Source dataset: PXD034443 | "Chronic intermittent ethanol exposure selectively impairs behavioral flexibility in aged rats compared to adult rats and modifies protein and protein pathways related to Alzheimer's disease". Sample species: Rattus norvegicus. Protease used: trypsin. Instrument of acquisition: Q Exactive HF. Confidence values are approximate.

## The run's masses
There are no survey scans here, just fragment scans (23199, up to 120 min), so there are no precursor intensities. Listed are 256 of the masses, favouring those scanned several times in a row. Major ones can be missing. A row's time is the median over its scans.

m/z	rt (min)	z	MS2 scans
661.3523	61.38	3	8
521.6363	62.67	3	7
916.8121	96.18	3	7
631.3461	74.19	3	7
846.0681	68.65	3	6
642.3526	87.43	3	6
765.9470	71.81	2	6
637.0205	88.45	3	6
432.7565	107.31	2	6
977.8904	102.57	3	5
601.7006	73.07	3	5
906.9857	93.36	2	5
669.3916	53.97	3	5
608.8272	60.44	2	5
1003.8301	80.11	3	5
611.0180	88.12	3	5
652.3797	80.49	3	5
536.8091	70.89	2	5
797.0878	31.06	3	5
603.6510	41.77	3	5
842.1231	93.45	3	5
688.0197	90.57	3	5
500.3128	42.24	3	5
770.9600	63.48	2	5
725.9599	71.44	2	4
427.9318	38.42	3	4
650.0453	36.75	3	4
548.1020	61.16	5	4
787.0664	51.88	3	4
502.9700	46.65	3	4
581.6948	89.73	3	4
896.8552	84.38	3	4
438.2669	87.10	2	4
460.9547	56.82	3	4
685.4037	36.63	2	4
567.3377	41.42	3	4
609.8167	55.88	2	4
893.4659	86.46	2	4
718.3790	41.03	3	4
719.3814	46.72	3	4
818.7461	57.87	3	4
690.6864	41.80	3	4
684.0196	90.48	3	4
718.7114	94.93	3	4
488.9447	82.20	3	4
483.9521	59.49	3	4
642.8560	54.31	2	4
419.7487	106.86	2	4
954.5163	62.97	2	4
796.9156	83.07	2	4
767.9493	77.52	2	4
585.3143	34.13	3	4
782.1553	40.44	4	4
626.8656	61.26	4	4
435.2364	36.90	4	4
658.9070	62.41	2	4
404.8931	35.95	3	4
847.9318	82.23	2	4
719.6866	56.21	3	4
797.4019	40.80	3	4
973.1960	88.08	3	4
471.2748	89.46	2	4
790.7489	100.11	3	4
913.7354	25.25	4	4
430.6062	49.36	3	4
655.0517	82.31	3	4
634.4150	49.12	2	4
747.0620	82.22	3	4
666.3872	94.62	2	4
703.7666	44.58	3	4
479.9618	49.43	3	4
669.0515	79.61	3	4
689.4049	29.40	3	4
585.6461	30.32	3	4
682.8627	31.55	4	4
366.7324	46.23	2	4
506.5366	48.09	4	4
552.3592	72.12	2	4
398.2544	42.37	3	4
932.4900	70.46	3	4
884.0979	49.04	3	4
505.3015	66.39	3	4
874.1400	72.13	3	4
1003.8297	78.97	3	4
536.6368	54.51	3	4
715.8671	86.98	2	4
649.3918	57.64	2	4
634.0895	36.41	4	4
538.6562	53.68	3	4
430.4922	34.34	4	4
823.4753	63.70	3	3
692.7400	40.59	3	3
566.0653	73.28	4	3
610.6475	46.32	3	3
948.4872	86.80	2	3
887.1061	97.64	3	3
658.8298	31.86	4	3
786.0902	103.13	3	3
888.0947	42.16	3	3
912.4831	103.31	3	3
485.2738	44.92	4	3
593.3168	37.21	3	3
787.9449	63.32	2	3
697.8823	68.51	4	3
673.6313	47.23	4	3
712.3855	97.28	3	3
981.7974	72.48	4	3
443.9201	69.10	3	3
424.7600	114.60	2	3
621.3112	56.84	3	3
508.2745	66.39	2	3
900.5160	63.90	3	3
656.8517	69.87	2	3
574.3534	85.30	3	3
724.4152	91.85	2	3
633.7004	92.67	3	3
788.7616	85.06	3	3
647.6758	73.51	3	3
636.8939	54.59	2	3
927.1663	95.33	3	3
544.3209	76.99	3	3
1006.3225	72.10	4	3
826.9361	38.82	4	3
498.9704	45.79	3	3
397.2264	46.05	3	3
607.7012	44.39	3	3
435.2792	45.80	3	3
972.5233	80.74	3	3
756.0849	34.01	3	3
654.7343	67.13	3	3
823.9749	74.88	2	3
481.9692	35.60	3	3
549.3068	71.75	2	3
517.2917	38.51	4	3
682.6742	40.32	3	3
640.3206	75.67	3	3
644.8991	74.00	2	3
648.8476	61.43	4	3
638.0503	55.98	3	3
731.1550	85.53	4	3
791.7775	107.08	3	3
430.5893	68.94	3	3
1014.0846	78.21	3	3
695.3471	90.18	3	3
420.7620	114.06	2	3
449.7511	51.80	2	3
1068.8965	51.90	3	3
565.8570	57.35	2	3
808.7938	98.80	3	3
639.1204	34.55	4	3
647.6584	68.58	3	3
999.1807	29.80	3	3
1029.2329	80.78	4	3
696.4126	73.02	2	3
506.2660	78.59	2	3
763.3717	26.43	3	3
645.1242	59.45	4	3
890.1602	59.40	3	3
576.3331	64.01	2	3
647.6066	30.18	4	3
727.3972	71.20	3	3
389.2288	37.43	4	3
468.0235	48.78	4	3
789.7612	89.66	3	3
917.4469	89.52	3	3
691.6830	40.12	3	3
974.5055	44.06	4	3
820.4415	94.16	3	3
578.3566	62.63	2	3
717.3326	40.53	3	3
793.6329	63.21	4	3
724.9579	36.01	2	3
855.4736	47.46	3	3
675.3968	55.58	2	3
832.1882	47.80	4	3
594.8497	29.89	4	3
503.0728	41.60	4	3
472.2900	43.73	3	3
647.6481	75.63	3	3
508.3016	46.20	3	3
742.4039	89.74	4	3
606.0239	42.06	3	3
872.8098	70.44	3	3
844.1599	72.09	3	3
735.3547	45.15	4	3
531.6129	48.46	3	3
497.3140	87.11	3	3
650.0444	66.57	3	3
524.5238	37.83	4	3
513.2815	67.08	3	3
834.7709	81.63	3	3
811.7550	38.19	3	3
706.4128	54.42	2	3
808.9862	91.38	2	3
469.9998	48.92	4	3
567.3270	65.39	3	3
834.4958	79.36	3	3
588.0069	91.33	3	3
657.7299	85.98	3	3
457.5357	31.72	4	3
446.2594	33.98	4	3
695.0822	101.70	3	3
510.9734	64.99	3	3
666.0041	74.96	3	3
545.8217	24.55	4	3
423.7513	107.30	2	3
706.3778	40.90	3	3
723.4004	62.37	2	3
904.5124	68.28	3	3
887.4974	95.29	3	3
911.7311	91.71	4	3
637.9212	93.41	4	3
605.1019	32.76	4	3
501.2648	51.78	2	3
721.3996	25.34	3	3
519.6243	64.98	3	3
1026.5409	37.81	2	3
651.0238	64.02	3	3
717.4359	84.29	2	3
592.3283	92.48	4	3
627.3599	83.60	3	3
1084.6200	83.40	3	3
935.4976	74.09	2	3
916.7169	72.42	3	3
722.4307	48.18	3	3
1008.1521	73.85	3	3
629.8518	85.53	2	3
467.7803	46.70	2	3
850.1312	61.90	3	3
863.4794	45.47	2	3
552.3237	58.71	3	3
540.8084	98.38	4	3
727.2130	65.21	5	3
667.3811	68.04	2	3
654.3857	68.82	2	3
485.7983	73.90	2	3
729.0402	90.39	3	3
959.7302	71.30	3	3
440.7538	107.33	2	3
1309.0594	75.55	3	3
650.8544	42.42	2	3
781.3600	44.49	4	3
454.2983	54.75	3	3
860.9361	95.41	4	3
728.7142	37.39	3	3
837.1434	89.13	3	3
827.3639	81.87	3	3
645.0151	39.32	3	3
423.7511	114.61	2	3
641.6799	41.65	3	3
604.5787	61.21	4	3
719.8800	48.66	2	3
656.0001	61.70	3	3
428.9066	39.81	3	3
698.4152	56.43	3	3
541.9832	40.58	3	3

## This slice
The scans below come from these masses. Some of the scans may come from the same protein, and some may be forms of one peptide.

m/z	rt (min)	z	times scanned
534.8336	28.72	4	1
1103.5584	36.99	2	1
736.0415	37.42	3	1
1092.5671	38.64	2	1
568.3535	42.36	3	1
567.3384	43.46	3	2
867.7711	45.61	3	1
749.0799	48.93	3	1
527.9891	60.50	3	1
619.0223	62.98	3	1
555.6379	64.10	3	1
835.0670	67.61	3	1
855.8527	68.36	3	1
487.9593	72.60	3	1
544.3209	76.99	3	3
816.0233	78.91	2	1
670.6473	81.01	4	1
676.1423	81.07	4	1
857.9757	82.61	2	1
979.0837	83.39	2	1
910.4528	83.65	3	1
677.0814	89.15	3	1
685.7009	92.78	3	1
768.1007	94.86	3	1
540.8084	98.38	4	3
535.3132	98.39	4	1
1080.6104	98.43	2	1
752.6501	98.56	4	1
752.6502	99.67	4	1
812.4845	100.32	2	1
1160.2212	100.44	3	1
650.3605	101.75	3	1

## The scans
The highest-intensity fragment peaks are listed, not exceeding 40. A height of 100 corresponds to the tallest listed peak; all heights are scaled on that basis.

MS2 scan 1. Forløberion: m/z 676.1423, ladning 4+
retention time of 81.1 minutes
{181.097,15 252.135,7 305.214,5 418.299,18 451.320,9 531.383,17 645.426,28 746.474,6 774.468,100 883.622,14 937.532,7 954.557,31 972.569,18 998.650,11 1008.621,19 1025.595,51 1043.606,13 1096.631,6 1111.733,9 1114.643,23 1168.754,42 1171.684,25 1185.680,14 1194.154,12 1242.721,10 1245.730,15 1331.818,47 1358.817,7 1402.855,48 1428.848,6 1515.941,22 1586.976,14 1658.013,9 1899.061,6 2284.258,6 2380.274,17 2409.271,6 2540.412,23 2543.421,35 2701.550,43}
Interpretation: not identified

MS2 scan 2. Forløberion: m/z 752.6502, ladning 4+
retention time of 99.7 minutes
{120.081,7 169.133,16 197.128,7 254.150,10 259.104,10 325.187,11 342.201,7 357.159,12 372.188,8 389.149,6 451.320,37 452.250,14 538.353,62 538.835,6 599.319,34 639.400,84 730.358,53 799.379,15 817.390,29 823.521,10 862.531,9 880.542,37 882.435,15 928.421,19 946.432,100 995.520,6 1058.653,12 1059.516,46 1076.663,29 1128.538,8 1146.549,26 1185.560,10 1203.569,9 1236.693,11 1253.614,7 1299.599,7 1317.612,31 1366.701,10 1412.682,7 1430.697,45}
Interpretation: [+304.2071]-M[+15.9949]FMSELSGNIIDIC[+57.0215]PVGALTSK[+304.2071]
P(correct): 0.98
Peak annotations:
imm(F)	120.081
internal-PV-CO	169.133
internal-PV	197.128
internal-PVG	254.150
internal-SGN	259.104
internal-PVGA	325.187
internal-IID	342.201
internal-C[+57.0215]PV	357.159
internal-LSGN	372.188
internal-DIC[+57.0215]	389.149
y1	451.320
b1	452.250
y2	538.353
y8²⁺	538.835
b2	599.319
y3	639.400
b3	730.358
b4-H2O	799.379
b4	817.390
y5	823.521
y6-H2O	862.531
y6	880.542
b5-CH4SO	882.435
b5-H2O	928.421
b5	946.432
b6-CH4SO	995.520
y8-H2O	1058.653
b6	1059.516
y8	1076.663
b7-H2O	1128.538
b7	1146.549
b8-H2O	1185.560
b8	1203.569
y9	1236.693
b9-CH4SO	1253.614
b9-H2O	1299.599
b9	1317.612
b10-CH4SO	1366.701
b10-H2O	1412.682
b10	1430.697

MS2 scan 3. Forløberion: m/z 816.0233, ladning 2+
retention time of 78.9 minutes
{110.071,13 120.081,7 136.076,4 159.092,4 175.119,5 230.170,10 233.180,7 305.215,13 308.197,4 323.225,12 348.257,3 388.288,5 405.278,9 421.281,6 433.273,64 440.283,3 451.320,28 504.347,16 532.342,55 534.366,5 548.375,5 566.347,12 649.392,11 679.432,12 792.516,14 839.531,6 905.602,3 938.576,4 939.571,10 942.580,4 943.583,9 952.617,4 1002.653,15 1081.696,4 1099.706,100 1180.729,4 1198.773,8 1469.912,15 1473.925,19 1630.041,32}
Interpretation: [+304.2071]-QVPPILLDK[+304.2071]
P(correct): 0.99
Peak annotations:
cleaved tag	305.215
internal-PPI	308.197
a1	405.278
internal-PPIL	421.281
b1	433.273
y1	451.320
a2	504.347
b2	532.342
internal-PPILL	534.366
y2	566.347
internal-PPILLD	649.392
y3	679.432
y4	792.516
b5	839.531
y5	905.602
b6	952.617
y6	1002.653
y7-H2O	1081.696
y7	1099.706
b8	1180.729
y8	1198.773

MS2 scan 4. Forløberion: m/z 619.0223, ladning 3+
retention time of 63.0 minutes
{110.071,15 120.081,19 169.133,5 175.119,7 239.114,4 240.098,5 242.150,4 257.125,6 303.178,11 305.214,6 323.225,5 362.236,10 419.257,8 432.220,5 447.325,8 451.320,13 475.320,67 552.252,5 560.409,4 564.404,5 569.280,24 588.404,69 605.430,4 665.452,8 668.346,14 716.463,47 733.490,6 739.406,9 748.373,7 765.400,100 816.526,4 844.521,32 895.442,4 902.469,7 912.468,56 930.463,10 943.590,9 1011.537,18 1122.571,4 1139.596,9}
Interpretation: [+304.2071]-GIIQQVFPVHEQR
P(correct): 0.99
Peak annotations:
imm(H)	110.071
imm(F)	120.081
y1	175.119
internal-IQ	242.150
internal-QQ	257.125
y2	303.178
cleaved tag	305.214
b1	362.236
y3	432.220
a2	447.325
b2	475.320
y4-NH3	552.252
a3	560.409
y4	569.280
b3	588.404
y5	668.346
b4	716.463
y6-NH3	748.373
y6	765.400
a5	816.526
b5	844.521
y7-NH3	895.442
y7	912.468
b6	943.590
y8	1011.537
y9-NH3	1122.571
y9	1139.596

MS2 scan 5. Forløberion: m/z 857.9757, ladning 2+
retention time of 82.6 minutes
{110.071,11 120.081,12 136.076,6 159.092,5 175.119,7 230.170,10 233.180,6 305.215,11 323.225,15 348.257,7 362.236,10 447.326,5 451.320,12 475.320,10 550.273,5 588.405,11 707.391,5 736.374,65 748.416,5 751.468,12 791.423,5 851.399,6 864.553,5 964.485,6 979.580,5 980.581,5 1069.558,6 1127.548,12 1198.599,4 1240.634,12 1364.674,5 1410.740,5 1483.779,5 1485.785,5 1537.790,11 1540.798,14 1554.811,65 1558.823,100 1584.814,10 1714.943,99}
Interpretation: [+304.2071]-GILYIDSVGFNGR
P(correct): 0.99
Peak annotations:
imm(F)	120.081
imm(Y)	136.076
y1	175.119
cleaved tag	305.215
b1	362.236
a2	447.326
b2	475.320
y5	550.273
b3	588.405
y7	736.374
b4	751.468
y8	851.399
b5	864.553
y9	964.485
b6	979.580
b6 M+1	980.581
y10	1127.548
y11	1240.634
precursor	1714.943

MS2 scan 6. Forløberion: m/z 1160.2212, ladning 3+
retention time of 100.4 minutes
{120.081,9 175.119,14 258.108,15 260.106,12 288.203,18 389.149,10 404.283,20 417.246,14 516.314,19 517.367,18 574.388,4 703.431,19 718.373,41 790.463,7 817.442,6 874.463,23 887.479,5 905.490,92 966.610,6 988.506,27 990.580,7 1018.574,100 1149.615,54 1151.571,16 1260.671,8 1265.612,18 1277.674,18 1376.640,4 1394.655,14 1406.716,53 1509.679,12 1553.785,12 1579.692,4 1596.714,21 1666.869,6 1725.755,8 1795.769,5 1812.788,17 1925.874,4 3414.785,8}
Interpretation: [+304.2071]-VIGESDIMQEFLSESDENYNGVSDVELR
P(correct): 0.99
Peak annotations:
imm(F)	120.081
y1	175.119
internal-QE	258.108
internal-MQ	260.106
y2	288.203
internal-MQE	389.149
b1	404.283
y3	417.246
y4	516.314
b2	517.367
b3	574.388
b4	703.431
y6	718.373
b5	790.463
y7	817.442
y8	874.463
b6-H2O	887.479
b6	905.490
y9	988.506
a7	990.580
b7	1018.574
b8	1149.615
y10	1151.571
y11	1265.612
b9	1277.674
y12-H2O	1376.640
y12	1394.655
b10	1406.716
y13	1509.679
b11	1553.785
y14-NH3	1579.692
y14	1596.714
b12	1666.869
y15	1725.755
y16-NH3	1795.769
y16	1812.788
y17	1925.874

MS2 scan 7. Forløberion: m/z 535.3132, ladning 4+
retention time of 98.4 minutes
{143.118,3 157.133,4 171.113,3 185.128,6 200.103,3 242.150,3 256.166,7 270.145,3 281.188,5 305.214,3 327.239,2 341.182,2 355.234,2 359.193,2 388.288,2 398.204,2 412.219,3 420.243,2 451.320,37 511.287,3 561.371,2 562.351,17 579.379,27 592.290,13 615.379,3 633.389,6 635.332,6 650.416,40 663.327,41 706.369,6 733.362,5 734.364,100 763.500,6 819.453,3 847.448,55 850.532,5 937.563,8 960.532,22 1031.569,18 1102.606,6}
Interpretation: [+304.2071]-DDGAAILAAVSSIAQK[+304.2071]
P(correct): 0.99
Peak annotations:
internal-AV-CO	143.118
internal-AI-CO	157.133
internal-AV	171.113
internal-AI	185.128
internal-AQ	200.103
internal-AAV	242.150
internal-AAI	256.166
cleaved tag	305.214
internal-LAAV	355.234
internal-SSIA	359.193
b1	420.243
y1	451.320
y2-H2O	561.371
y2-NH3	562.351
y2	579.379
b3	592.290
y3-NH3	633.389
a4	635.332
y3	650.416
b4	663.327
a5	706.369
b5	734.364
y4	763.500
a6	819.453
b6	847.448
y5	850.532
y6	937.563
b7	960.532
b8	1031.569
b9	1102.606

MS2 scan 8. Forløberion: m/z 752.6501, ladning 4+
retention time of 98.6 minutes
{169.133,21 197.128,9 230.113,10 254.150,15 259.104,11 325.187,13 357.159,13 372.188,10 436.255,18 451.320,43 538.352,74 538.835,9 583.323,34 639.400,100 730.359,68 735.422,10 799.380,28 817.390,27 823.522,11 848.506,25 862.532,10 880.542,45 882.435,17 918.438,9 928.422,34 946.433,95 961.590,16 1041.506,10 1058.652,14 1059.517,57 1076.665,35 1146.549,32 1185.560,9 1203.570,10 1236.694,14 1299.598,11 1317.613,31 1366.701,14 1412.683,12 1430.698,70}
Same precursor as scan 2. A modification may sit on another residue here, which would move the fragments between the two sites. Shared peaks include scan 2's y1, y2, y3, y5, y6, y8, y8²⁺ and y9.
Interpretation: [+304.2071]-MFM[+15.9949]SELSGNIIDIC[+57.0215]PVGALTSK[+304.2071]
P(correct): 0.99
Peak annotations:
internal-PV-CO	169.133
internal-PV	197.128
internal-PVG	254.150
internal-SGN	259.104
internal-PVGA	325.187
internal-C[+57.0215]PV	357.159
internal-LSGN	372.188
b1	436.255
y1	451.320
y2	538.352
y8²⁺	538.835
b2	583.323
y3	639.400
b3	730.359
b4-H2O	799.380
b4	817.390
y5	823.522
y6-H2O	862.532
y6	880.542
b5-CH4SO	882.435
a5	918.438
b5-H2O	928.422
b5	946.433
b6-H2O	1041.506
y8-H2O	1058.652
b6	1059.517
y8	1076.665
b7	1146.549
b8-H2O	1185.560
b8	1203.570
y9	1236.694
b9-H2O	1299.598
b9	1317.613
b10-CH4SO	1366.701
b10-H2O	1412.683
b10	1430.698

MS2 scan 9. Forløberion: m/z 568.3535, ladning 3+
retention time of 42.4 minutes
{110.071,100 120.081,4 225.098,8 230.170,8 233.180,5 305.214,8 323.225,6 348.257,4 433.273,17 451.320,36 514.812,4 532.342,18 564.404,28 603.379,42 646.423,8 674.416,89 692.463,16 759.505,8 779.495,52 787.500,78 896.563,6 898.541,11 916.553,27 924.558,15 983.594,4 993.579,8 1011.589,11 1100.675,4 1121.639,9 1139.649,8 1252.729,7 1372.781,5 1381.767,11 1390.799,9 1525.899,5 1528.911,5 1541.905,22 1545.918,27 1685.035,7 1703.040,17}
Interpretation: [+304.2071]-QVAALHSQLK[+304.2071]
P(correct): 0.99
Peak annotations:
imm(H)	110.071
internal-HS	225.098
cleaved tag	305.214
b1	433.273
y1	451.320
b2	532.342
y2	564.404
b3	603.379
a4	646.423
b4	674.416
y3	692.463
a5	759.505
y4	779.495
b5	787.500
a6	896.563
y5-H2O	898.541
y5	916.553
b6	924.558
a7	983.594
b7-H2O	993.579
b7	1011.589
y7	1100.675
b8-H2O	1121.639
b8	1139.649
b9	1252.729
precursor	1703.040

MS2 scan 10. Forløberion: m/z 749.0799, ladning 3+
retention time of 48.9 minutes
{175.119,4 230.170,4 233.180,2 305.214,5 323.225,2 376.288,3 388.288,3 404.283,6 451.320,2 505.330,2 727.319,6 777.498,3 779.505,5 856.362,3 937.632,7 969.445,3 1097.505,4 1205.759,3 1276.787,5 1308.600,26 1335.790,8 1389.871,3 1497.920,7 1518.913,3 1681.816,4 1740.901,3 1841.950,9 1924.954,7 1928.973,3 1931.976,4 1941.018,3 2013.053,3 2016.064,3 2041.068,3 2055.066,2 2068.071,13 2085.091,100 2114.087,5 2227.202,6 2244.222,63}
Interpretation: [+304.2071]-VTK[+304.2071]PNGALESC[+57.0215]SFAR
P(correct): 0.99
Peak annotations:
y1	175.119
cleaved tag	305.214
a1	376.288
b1	404.283
b2	505.330
y6	727.319
y7	856.362
b3	937.632
y8	969.445
y10	1097.505
b6	1205.759
b7	1276.787
y12	1308.600
b8	1389.871
b9	1518.913
y13	1740.901
y14	1841.950

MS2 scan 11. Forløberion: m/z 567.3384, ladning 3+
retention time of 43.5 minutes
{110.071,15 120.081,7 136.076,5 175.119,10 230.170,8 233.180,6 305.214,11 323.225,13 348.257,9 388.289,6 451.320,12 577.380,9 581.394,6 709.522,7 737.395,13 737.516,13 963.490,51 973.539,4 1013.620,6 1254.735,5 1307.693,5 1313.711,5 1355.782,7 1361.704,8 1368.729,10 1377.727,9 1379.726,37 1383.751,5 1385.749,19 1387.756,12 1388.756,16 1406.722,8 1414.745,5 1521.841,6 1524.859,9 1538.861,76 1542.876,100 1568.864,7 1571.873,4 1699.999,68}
Interpretation: [+304.2071]-K[+304.2071]PESFGTIGR
P(correct): 0.99
Peak annotations:
imm(F)	120.081
y1	175.119
cleaved tag	305.214
a1	709.522
y7	737.395
b1	737.516
y9	963.490
b6	1254.735
b7	1355.782
precursor	1699.999

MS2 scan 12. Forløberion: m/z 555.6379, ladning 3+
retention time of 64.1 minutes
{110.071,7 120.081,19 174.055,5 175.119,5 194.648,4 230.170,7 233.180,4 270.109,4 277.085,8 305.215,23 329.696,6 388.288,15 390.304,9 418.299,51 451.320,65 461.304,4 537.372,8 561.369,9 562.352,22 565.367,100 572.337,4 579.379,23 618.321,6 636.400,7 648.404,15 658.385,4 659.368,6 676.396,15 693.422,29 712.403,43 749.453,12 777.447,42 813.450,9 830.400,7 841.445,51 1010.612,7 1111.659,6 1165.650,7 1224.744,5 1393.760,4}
Interpretation: [+304.2071]-LFM[+15.9949]EMNQK[+304.2071]
P(correct): 0.99
Peak annotations:
imm(F)	120.081
internal-M[+15.9949]E	277.085
cleaved tag	305.215
a1	390.304
b1	418.299
y1	451.320
a2	537.372
y2-H2O	561.369
y2-NH3	562.352
b2	565.367
y2	579.379
b3-CH4SO	648.404
y3-NH3	676.396
y3	693.422
b3	712.403
b4-CH4SO	777.447
a4	813.450
b4	841.445

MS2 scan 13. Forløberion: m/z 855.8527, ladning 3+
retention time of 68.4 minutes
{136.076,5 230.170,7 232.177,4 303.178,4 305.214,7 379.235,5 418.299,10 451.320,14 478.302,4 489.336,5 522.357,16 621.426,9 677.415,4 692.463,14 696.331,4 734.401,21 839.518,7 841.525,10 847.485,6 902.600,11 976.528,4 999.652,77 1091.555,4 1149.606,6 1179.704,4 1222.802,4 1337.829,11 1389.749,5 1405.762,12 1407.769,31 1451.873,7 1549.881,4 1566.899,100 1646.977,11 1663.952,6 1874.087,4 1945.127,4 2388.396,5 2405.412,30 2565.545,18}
Interpretation: [+304.2071]-IASTLK[+304.2071]DNDPPIAVAK[+304.2071]
P(correct): 0.99
Peak annotations:
cleaved tag	305.214
internal-PPIA	379.235
b1	418.299
y1	451.320
internal-PPIAV	478.302
b2	489.336
y2	522.357
y3	621.426
b4	677.415
y4	692.463
y6	902.600
y7	999.652
b6	1222.802
b7	1337.829
b8	1451.873
b9-NH3	1549.881
b9	1566.899
b10	1663.952
b12	1874.087
b13	1945.127
precursor	2565.545

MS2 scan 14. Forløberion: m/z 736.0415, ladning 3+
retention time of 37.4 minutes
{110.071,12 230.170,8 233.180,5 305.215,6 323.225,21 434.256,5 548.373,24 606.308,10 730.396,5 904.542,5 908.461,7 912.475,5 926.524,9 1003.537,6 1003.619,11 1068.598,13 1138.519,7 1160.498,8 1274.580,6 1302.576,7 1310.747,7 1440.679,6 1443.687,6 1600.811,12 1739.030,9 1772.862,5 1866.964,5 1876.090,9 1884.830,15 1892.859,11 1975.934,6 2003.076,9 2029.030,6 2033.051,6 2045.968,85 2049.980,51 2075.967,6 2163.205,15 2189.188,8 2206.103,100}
Interpretation: [+304.2071]-EGDGSATTDAAPATSPK[+304.2071], carrying a sodium ion in place of a proton (+21.982 Da) at an undetermined site
P(correct): 0.40
Peak annotations:
cleaved tag	305.215
b1	434.256
y2	548.373
b3	606.308
y6	904.542
b9	1160.498
a11	1274.580
b11	1302.576
y14	1600.811
y16	1772.862
precursor	2206.103

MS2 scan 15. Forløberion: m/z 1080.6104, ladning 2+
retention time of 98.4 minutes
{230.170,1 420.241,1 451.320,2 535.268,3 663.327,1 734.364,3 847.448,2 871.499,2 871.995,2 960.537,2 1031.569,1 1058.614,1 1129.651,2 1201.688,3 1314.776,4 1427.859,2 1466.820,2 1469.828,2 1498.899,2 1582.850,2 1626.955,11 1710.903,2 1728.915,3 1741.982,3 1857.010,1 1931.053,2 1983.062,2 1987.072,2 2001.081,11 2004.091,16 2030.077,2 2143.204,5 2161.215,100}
Interpretation: none found

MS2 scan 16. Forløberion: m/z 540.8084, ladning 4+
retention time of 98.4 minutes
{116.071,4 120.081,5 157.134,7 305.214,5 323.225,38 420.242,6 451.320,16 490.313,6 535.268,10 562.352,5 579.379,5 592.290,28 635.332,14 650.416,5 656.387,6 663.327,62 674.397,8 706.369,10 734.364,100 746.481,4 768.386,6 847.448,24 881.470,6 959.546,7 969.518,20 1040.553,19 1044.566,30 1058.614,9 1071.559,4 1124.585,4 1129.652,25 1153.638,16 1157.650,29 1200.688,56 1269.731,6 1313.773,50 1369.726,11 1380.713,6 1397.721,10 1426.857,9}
Interpretation: unassigned

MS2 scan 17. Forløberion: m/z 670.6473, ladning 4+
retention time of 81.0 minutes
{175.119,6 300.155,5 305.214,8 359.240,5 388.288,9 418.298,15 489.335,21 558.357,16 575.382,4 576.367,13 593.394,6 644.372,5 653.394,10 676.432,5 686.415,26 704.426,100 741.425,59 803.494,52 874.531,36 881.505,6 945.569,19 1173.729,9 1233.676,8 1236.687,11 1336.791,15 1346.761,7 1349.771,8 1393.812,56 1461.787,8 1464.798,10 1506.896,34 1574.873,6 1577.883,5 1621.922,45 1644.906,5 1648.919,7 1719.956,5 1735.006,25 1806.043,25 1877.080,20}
Interpretation: [+304.2071]-IASQVAALDLGYK[+304.2071]PGVEAIR
P(correct): 0.99
Peak annotations:
y1	175.119
internal-ALD	300.155
cleaved tag	305.214
y3	359.240
b1	418.298
b2	489.335
b3-H2O	558.357
b3	576.367
y6	644.372
internal-GYK[+304.2071]	653.394
a4	676.432
b4-H2O	686.415
b4	704.426
y7	741.425
b5	803.494
b6	874.531
b7	945.569
y8	1173.729
y9	1336.791
y10	1393.812
y11	1506.896
y12	1621.922
y13	1735.006
y14	1806.043
y15	1877.080

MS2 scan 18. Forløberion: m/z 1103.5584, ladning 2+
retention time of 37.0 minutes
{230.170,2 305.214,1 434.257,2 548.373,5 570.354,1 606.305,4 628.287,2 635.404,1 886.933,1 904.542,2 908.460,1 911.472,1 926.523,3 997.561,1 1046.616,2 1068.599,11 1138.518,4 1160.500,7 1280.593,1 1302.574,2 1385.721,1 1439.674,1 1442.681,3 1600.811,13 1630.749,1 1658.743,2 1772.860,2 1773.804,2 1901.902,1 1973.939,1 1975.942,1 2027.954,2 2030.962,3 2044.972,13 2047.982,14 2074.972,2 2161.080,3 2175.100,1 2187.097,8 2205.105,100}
Interpretation: [+304.2071]-EGDGSATTDAAPATSPK[+304.2071] and a sodium ion in place of a proton (+21.982 Da), position not fixed by the fragments
P(correct): 0.40
Peak annotations:
cleaved tag	305.214
b1	434.257
y2	548.373
b3	606.305
y3	635.404
y16²⁺	886.933
y6	904.542
y8	1046.616
b9	1160.500
b11	1302.574
y11	1385.721
y14	1600.811
a15	1630.749
b15	1658.743
y16	1772.860

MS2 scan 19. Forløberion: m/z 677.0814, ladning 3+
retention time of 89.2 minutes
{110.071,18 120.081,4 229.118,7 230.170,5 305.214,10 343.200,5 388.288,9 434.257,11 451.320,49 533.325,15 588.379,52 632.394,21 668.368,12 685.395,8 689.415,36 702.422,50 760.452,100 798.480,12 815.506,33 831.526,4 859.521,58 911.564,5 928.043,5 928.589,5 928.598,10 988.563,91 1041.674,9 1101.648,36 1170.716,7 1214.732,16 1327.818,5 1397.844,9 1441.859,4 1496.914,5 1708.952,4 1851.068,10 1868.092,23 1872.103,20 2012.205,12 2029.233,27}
Interpretation: [+304.2071]-EVVGAVELLLNHK[+304.2071]
P(correct): 0.99
Peak annotations:
imm(H)	110.071
internal-VE	229.118
cleaved tag	305.214
y3-NH3²⁺	343.200
b1	434.257
y1	451.320
b2	533.325
y2	588.379
b3	632.394
y3-NH3	685.395
b4	689.415
y3	702.422
b5	760.452
y4	815.506
a6	831.526
b6	859.521
y5-NH3	911.564
y5	928.589
b7	988.563
y6	1041.674
b8	1101.648
y7	1170.716
b9	1214.732
b10	1327.818
y10	1397.844
b11	1441.859
y11	1496.914
precursor	2029.233

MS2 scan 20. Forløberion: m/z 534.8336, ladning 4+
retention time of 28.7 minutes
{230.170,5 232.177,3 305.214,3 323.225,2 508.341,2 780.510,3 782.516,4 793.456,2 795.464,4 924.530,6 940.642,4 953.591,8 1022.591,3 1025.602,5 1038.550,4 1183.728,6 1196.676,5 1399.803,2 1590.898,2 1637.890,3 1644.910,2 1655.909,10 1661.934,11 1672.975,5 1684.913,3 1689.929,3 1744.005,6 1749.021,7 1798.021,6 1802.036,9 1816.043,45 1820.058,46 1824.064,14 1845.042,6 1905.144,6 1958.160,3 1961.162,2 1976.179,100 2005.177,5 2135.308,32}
Interpretation: [+304.2071]-K[+304.2071]TDAGDK[+304.2071]GK[+304.2071]
P(correct): 0.90
Peak annotations:
cleaved tag	305.214
y2	508.341
y3	940.642
b3	953.591
y6	1183.728
b6	1196.676
y8	1399.803

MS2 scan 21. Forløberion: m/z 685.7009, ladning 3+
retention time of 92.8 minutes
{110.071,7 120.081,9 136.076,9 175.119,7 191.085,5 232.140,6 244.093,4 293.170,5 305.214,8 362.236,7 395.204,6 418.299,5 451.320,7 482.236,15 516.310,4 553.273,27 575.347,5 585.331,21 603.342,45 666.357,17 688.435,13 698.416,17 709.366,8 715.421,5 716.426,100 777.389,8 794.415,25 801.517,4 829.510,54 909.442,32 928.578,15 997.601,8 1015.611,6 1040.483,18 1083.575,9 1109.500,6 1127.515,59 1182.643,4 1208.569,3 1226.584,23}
Interpretation: [+304.2071]-GPGSLLVSMDQLASYGR
P(correct): 0.99
Peak annotations:
imm(Y)	136.076
y1	175.119
y2	232.140
internal-DQ	244.093
cleaved tag	305.214
b1	362.236
y3	395.204
y4	482.236
b3	516.310
y5	553.273
a4	575.347
b4-H2O	585.331
b4	603.342
y6	666.357
a5	688.435
b5-H2O	698.416
b5	716.426
y7-NH3	777.389
y7	794.415
a6	801.517
b6	829.510
y8	909.442
b7	928.578
b8-H2O	997.601
b8	1015.611
y9	1040.483
y10-H2O	1109.500
y10	1127.515
y11-H2O	1208.569
y11	1226.584

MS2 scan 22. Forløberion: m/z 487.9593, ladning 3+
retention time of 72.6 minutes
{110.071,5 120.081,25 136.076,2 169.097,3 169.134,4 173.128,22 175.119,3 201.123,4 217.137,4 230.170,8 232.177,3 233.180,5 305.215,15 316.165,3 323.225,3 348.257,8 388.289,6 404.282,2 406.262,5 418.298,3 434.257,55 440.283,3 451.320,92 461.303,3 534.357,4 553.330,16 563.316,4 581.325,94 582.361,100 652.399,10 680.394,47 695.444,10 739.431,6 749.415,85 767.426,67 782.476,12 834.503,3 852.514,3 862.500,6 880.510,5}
Interpretation: [+304.2071]-EFVSIMK[+304.2071]
P(correct): 0.99
Peak annotations:
imm(F)	120.081
internal-SI-CO	173.128
internal-SI	201.123
cleaved tag	305.215
a1	406.262
b1	434.257
y1	451.320
a2	553.330
b2-H2O	563.316
b2	581.325
y2	582.361
a3	652.399
b3	680.394
y3	695.444
a4	739.431
b4-H2O	749.415
b4	767.426
y4	782.476
a5	852.514
b5-H2O	862.500
b5	880.510

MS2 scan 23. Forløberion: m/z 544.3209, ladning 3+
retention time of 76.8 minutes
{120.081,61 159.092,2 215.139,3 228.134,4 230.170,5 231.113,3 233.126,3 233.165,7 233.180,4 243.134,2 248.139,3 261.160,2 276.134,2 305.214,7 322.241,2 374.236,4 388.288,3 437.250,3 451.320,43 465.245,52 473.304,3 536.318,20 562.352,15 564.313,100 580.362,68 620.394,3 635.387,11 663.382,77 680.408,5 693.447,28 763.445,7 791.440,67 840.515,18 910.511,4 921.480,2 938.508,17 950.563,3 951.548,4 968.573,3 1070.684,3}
Interpretation: [+304.2071]-C[+57.0215]VVQFLEK[+304.2071]
P(correct): 0.99
Peak annotations:
imm(F)	120.081
internal-LE-CO	215.139
internal-VQ	228.134
internal-FL-CO	233.165
internal-LE	243.134
internal-QF-CO	248.139
internal-FL	261.160
internal-QF	276.134
cleaved tag	305.214
a1	437.250
y1	451.320
b1	465.245
a2	536.318
y2-H2O	562.352
b2	564.313
y2	580.362
a3	635.387
b3	663.382
y3	693.447
a4	763.445
b4	791.440
y4	840.515
a5	910.511
b5-NH3	921.480
b5	938.508
y5-H2O	950.563
y5-NH3	951.548
y5	968.573

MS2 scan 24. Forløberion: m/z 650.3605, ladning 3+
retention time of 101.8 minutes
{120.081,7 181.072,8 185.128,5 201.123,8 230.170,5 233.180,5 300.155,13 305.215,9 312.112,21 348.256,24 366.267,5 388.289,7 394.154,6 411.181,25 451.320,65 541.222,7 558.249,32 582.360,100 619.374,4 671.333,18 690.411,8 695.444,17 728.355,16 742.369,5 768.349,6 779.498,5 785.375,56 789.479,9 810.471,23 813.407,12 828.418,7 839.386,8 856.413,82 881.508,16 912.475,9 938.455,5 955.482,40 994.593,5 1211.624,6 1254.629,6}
Interpretation: [+304.2071]-T[+79.9663]AVLDAIDALMK[+304.2071]
P(correct): 0.35
Peak annotations:
internal-LDA	300.155
cleaved tag	305.215
y1	451.320
y2	582.360
y3	695.444
y5	881.508
b6	955.482
y6	994.593
b9	1254.629

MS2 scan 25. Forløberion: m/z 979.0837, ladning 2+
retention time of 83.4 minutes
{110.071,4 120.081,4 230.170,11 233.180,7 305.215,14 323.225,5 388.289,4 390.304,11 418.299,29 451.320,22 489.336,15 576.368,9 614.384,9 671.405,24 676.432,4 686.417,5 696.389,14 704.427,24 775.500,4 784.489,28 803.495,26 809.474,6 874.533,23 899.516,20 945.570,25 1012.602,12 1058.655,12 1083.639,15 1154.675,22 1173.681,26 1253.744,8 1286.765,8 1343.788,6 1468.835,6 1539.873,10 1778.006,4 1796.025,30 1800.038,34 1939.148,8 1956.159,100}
Relative to scan 17, this peptide measures about 722.41 Da lighter. Shared peaks include scan 17's b1, b2, b3, b4, b5, b6 and b7. Moved by the same mass: that scan's y8 to 451.320 (y1 here), y9 to 614.384 (y2 here), y10 to 671.405 (y3 here), y11 to 784.489 (y4 here), y12 to 899.516 (y5 here).
Interpretation: [+304.2071]-IASQVAALDLGYK[+304.2071]
P(correct): 0.99
Peak annotations:
cleaved tag	305.215
a1	390.304
b1	418.299
y1	451.320
b2	489.336
b3	576.368
y2	614.384
y3	671.405
a4	676.432
b4-H2O	686.417
b4	704.427
a5	775.500
y4	784.489
b5	803.495
b6	874.533
y5	899.516
b7	945.570
y6	1012.602
b8	1058.655
y7	1083.639
y8	1154.675
b9	1173.681
y9	1253.744
b10	1286.765
b11	1343.788
y11	1468.835
y12	1539.873

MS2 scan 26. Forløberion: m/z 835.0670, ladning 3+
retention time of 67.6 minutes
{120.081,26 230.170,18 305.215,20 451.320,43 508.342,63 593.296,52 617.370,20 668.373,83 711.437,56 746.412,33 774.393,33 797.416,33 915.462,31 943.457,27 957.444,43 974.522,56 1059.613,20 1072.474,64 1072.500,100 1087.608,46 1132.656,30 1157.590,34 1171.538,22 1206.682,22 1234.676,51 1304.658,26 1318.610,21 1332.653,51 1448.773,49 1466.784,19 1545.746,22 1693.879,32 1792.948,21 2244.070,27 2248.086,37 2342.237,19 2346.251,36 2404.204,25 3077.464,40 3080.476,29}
Interpretation: [+304.2071]-RSS[+79.9663]EVEIFVDC[+57.0215]EC[+57.0215]GK[+304.2071]
P(correct): 0.40
Next best: [+304.2071]-RS[+79.9663]SEVEIFVDC[+57.0215]EC[+57.0215]GK[+304.2071], probability 0.25
Peak annotations under the best match:
imm(F)	120.081
cleaved tag	305.215
y1	451.320
y2	508.342
b7²⁺	593.296
b3-H3PO4	617.370
y3	668.373
b4-H3PO4	746.412
y4	797.416
a5	915.462
b5	943.457
y5	957.444
b6-H3PO4	974.522
y6	1072.474
b6	1072.500
b7-H3PO4	1087.608
y7	1171.538
b8-H3PO4	1234.676
a8	1304.658
y8	1318.610
b8	1332.653
b10-H3PO4	1448.773

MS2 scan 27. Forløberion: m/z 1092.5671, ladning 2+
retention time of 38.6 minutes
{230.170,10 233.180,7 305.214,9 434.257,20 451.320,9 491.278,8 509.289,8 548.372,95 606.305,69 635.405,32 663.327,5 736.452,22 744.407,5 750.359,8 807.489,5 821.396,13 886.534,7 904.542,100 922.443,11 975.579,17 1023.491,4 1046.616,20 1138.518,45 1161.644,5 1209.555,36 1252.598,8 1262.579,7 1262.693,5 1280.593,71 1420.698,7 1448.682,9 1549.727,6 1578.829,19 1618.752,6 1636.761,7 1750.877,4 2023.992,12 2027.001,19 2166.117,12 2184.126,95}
Interpretation: [+304.2071]-EGDGSATTDAAPATSPK[+304.2071]
P(correct): 0.99
Peak annotations:
cleaved tag	305.214
b1	434.257
y1	451.320
b2	491.278
y2	548.372
b3	606.305
y3	635.405
b4	663.327
y4	736.452
b5	750.359
y5	807.489
b6	821.396
y6-H2O	886.534
y6	904.542
b7	922.443
y7	975.579
b8	1023.491
y8	1046.616
b9	1138.518
y9	1161.644
b10	1209.555
a11	1252.598
b11-H2O	1262.579
y10	1262.693
b11	1280.593
b13	1448.682
b14	1549.727
y14	1578.829
b15-H2O	1618.752
b15	1636.761
y16	1750.877
precursor	2184.126

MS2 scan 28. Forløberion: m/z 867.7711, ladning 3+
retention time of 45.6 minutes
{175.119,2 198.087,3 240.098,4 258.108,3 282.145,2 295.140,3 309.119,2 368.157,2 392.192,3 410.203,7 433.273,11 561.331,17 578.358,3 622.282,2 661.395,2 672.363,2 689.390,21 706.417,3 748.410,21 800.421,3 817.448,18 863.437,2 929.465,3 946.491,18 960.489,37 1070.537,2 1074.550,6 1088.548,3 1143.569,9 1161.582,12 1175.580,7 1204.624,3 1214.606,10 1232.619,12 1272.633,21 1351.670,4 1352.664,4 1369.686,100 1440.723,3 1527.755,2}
Interpretation: [+304.2071]-QQQQEQSAPPSQPDGQLQFR
P(correct): 0.99
Peak annotations:
y1	175.119
internal-QE-H2O	240.098
internal-QE	258.108
internal-PPS	282.145
internal-PPSQ	410.203
b1	433.273
b2	561.331
internal-PPSQPD	622.282
a3	661.395
b3-NH3	672.363
b3	689.390
y6	748.410
b4-NH3	800.421
b4	817.448
y7	863.437
b5-NH3	929.465
b5	946.491
y8	960.489
y9-H2O	1070.537
b6	1074.550
y9	1088.548
b7-H2O	1143.569
b7	1161.582
y10	1175.580
a8	1204.624
b8-H2O	1214.606
b8	1232.619
y11	1272.633
y12-H2O	1351.670
y12-NH3	1352.664
y12	1369.686
y13	1440.723
y14	1527.755

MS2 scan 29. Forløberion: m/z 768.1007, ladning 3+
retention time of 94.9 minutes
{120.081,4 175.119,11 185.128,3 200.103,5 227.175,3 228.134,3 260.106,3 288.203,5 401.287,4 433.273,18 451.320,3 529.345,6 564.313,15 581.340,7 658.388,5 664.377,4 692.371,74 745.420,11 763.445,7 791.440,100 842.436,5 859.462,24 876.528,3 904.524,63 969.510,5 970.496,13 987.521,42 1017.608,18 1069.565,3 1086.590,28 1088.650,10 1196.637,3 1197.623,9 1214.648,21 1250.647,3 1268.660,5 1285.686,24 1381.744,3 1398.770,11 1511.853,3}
Interpretation: [+304.2071]-QMQVLLAQVQNSEQLLR
P(correct): 0.99
Peak annotations:
y1	175.119
internal-LA	185.128
internal-AQ	200.103
internal-LL	227.175
internal-QV	228.134
internal-MQ	260.106
y2	288.203
y3	401.287
b1	433.273
y4	529.345
b2	564.313
y5	658.388
a3	664.377
b3	692.371
y6	745.420
a4	763.445
b4	791.440
y7-NH3	842.436
y7	859.462
a5	876.528
b5	904.524
y8-H2O	969.510
y8-NH3	970.496
y8	987.521
b6	1017.608
y9-NH3	1069.565
y9	1086.590
b7	1088.650
y10-H2O	1196.637
y10-NH3	1197.623
y10	1214.648
y11-NH3	1268.660
y11	1285.686
y12-NH3	1381.744
y12	1398.770
y13	1511.853

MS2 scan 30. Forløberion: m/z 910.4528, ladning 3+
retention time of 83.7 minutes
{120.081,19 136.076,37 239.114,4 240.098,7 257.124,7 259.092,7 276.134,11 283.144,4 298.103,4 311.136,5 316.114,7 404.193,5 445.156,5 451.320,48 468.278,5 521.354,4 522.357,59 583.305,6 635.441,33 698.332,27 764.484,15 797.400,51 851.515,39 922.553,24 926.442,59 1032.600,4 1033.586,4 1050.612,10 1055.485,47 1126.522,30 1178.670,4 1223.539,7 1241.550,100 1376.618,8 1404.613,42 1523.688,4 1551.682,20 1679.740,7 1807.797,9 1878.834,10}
Interpretation: [+304.2071]-YDDVEEAN[+0.9840]YFQQASELAK[+304.2071]
P(correct): 0.99
Peak annotations:
imm(F)	120.081
imm(Y)	136.076
internal-QQ	257.124
internal-EE	259.092
internal-FQ	276.134
internal-YF-CO	283.144
internal-EAN[+0.9840]-H2O	298.103
internal-YF	311.136
internal-EAN[+0.9840]	316.114
internal-FQQ	404.193
internal-EEAN[+0.9840]	445.156
y1	451.320
b1	468.278
y2	522.357
b2	583.305
y3	635.441
b3	698.332
y4	764.484
b4	797.400
y5	851.515
y6	922.553
b5	926.442
y7-H2O	1032.600
y7-NH3	1033.586
y7	1050.612
b6	1055.485
b7	1126.522
y8	1178.670
b8-H2O	1223.539
b8	1241.550
a9	1376.618
b9	1404.613
a10	1523.688
b10	1551.682
b11	1679.740
b12	1807.797
b13	1878.834

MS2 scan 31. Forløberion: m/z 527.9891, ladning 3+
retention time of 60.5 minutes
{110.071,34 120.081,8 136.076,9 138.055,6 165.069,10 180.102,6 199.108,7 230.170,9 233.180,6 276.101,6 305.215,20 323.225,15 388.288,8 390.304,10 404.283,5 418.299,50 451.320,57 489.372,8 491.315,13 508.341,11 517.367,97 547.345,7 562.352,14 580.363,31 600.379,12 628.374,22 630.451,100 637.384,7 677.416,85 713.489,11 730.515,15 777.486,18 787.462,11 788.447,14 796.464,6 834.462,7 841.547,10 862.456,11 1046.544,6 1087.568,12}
Interpretation: [+304.2071]-LVLM[+15.9949]QPEK[+304.2071]
P(correct): 0.99
Peak annotations:
internal-M[+15.9949]Q	276.101
cleaved tag	305.215
a1	390.304
b1	418.299
y1	451.320
a2	489.372
b2	517.367
y2-H2O	562.352
y2	580.363
b3	630.451
y3	677.416
b4-CH4SO	713.489
b4	777.486
y4-H2O	787.462
y4-NH3	788.447
b5-CH4SO	841.547

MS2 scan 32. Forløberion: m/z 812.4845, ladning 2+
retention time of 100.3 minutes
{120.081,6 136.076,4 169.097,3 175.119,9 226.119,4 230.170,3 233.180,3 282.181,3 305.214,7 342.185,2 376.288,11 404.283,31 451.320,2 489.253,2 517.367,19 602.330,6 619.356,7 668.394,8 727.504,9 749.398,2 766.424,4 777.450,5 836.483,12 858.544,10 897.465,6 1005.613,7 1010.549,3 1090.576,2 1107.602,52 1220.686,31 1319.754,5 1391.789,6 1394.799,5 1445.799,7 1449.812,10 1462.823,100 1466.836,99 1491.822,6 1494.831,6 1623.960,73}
Interpretation: [+304.2071]-VLPIMFPALYR
P(correct): 0.99
Peak annotations:
imm(F)	120.081
imm(Y)	136.076
y1	175.119
internal-PAL	282.181
cleaved tag	305.214
internal-PIM	342.185
a1	376.288
b1	404.283
internal-PIMF	489.253
b2	517.367
y5-NH3	602.330
y5	619.356
b4	727.504
y6-NH3	749.398
y6	766.424
b5	858.544
y7	897.465
b6	1005.613
y8	1010.549
y9-NH3	1090.576
y9	1107.602
y10	1220.686
precursor	1623.960

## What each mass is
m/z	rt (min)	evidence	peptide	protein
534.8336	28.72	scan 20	[+304.2071]-K[+304.2071]TDAGDK[+304.2071]GK[+304.2071]	Micu1
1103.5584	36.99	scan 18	[+304.2071]-EGDGSATTDAAPATSPK[+304.2071] and a sodium ion in place of a proton (+21.982 Da), position not fixed by the fragments (only a guess)	Gap43, if the peptide is right
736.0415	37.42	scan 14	[+304.2071]-EGDGSATTDAAPATSPK[+304.2071], carrying a sodium ion in place of a proton (+21.982 Da) at an undetermined site (only a guess)	Gap43, if the peptide is right
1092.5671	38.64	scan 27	[+304.2071]-EGDGSATTDAAPATSPK[+304.2071]	Gap43
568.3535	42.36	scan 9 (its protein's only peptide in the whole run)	[+304.2071]-QVAALHSQLK[+304.2071]	Wwc1 (rests on one peptide)
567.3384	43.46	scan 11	[+304.2071]-K[+304.2071]PESFGTIGR	Trpc4
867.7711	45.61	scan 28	[+304.2071]-QQQQEQSAPPSQPDGQLQFR	Nucb1
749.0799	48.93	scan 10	[+304.2071]-VTK[+304.2071]PNGALESC[+57.0215]SFAR	Rangap1
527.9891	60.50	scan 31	[+304.2071]-LVLM[+15.9949]QPEK[+304.2071]	Pdia4
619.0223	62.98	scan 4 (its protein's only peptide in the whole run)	[+304.2071]-GIIQQVFPVHEQR	Ano8 (rests on one peptide)
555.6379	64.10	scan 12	[+304.2071]-LFM[+15.9949]EMNQK[+304.2071]	Ppp2r5d
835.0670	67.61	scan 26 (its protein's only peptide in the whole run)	[+304.2071]-RSS[+79.9663]EVEIFVDC[+57.0215]EC[+57.0215]GK[+304.2071] (only a guess)	Tph2, if the peptide is right (rests on one peptide)
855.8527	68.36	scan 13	[+304.2071]-IASTLK[+304.2071]DNDPPIAVAK[+304.2071]	Pdia4
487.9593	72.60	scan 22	[+304.2071]-EFVSIMK[+304.2071]	Micu1
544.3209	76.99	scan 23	[+304.2071]-C[+57.0215]VVQFLEK[+304.2071]	Ppp2r5d
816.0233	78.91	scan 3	[+304.2071]-QVPPILLDK[+304.2071]	Trpc4
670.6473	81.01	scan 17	[+304.2071]-IASQVAALDLGYK[+304.2071]PGVEAIR	Ndufs1
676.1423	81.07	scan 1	not assigned	-
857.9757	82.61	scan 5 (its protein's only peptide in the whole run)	[+304.2071]-GILYIDSVGFNGR	Pank2 (rests on one peptide)
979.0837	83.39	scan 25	[+304.2071]-IASQVAALDLGYK[+304.2071]	Ndufs1
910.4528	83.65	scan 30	[+304.2071]-YDDVEEAN[+0.9840]YFQQASELAK[+304.2071]	Ndufs1
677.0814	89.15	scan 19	[+304.2071]-EVVGAVELLLNHK[+304.2071]	Trpc4
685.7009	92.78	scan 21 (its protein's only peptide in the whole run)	[+304.2071]-GPGSLLVSMDQLASYGR	Scn8a (rests on one peptide)
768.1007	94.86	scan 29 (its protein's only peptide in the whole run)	[+304.2071]-QMQVLLAQVQNSEQLLR	Rabep2 (rests on one peptide)
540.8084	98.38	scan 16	not assigned	-
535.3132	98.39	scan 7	[+304.2071]-DDGAAILAAVSSIAQK[+304.2071]	Ndufs1
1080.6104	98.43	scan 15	not assigned	-
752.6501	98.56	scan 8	[+304.2071]-MFM[+15.9949]SELSGNIIDIC[+57.0215]PVGALTSK[+304.2071]	Ndufs1
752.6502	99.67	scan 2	[+304.2071]-M[+15.9949]FMSELSGNIIDIC[+57.0215]PVGALTSK[+304.2071]	Ndufs1
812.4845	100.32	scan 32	[+304.2071]-VLPIMFPALYR	Ppp2r5d
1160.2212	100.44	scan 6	[+304.2071]-VIGESDIMQEFLSESDENYNGVSDVELR	Snx27
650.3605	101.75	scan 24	[+304.2071]-T[+79.9663]AVLDAIDALMK[+304.2071] (only a guess)	Rangap1, if the peptide is right

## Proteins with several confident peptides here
- Scans 2, 7, 8, 17, 25 and 30: 5 peptides of NADH-ubiquinone oxidoreductase 75 kDa subunit, mitochondrial (Ndufs1, Q66HF1). These scans cover residues 213-234, 484-499, 519-538 and 656-673 of its 727 residues.
- Scans 3, 11 and 19: 3 peptides of Short transient receptor potential channel 4 (Trpc4, O35119). These scans cover residues 107-119, 126-134 and 685-694 of its 977 residues.
- Scans 12, 23 and 32: 3 peptides of Serine/threonine-protein phosphatase 2A 56 kDa regulatory subunit (Ppp2r5d, A0A8I6A6K6). These scans cover residues 415-422, 511-521 and 541-548 of its 671 residues.
- Scans 13 and 31: 2 peptides of Protein disulfide-isomerase A4 (Pdia4, P38659). These scans cover residues 102-117 and 353-360 of its 643 residues.
- Scans 20 and 22: 2 peptides of Calcium uptake protein 1, mitochondrial (Micu1, Q6P6Q9). These scans cover residues 67-75 and 434-440 of its 477 residues.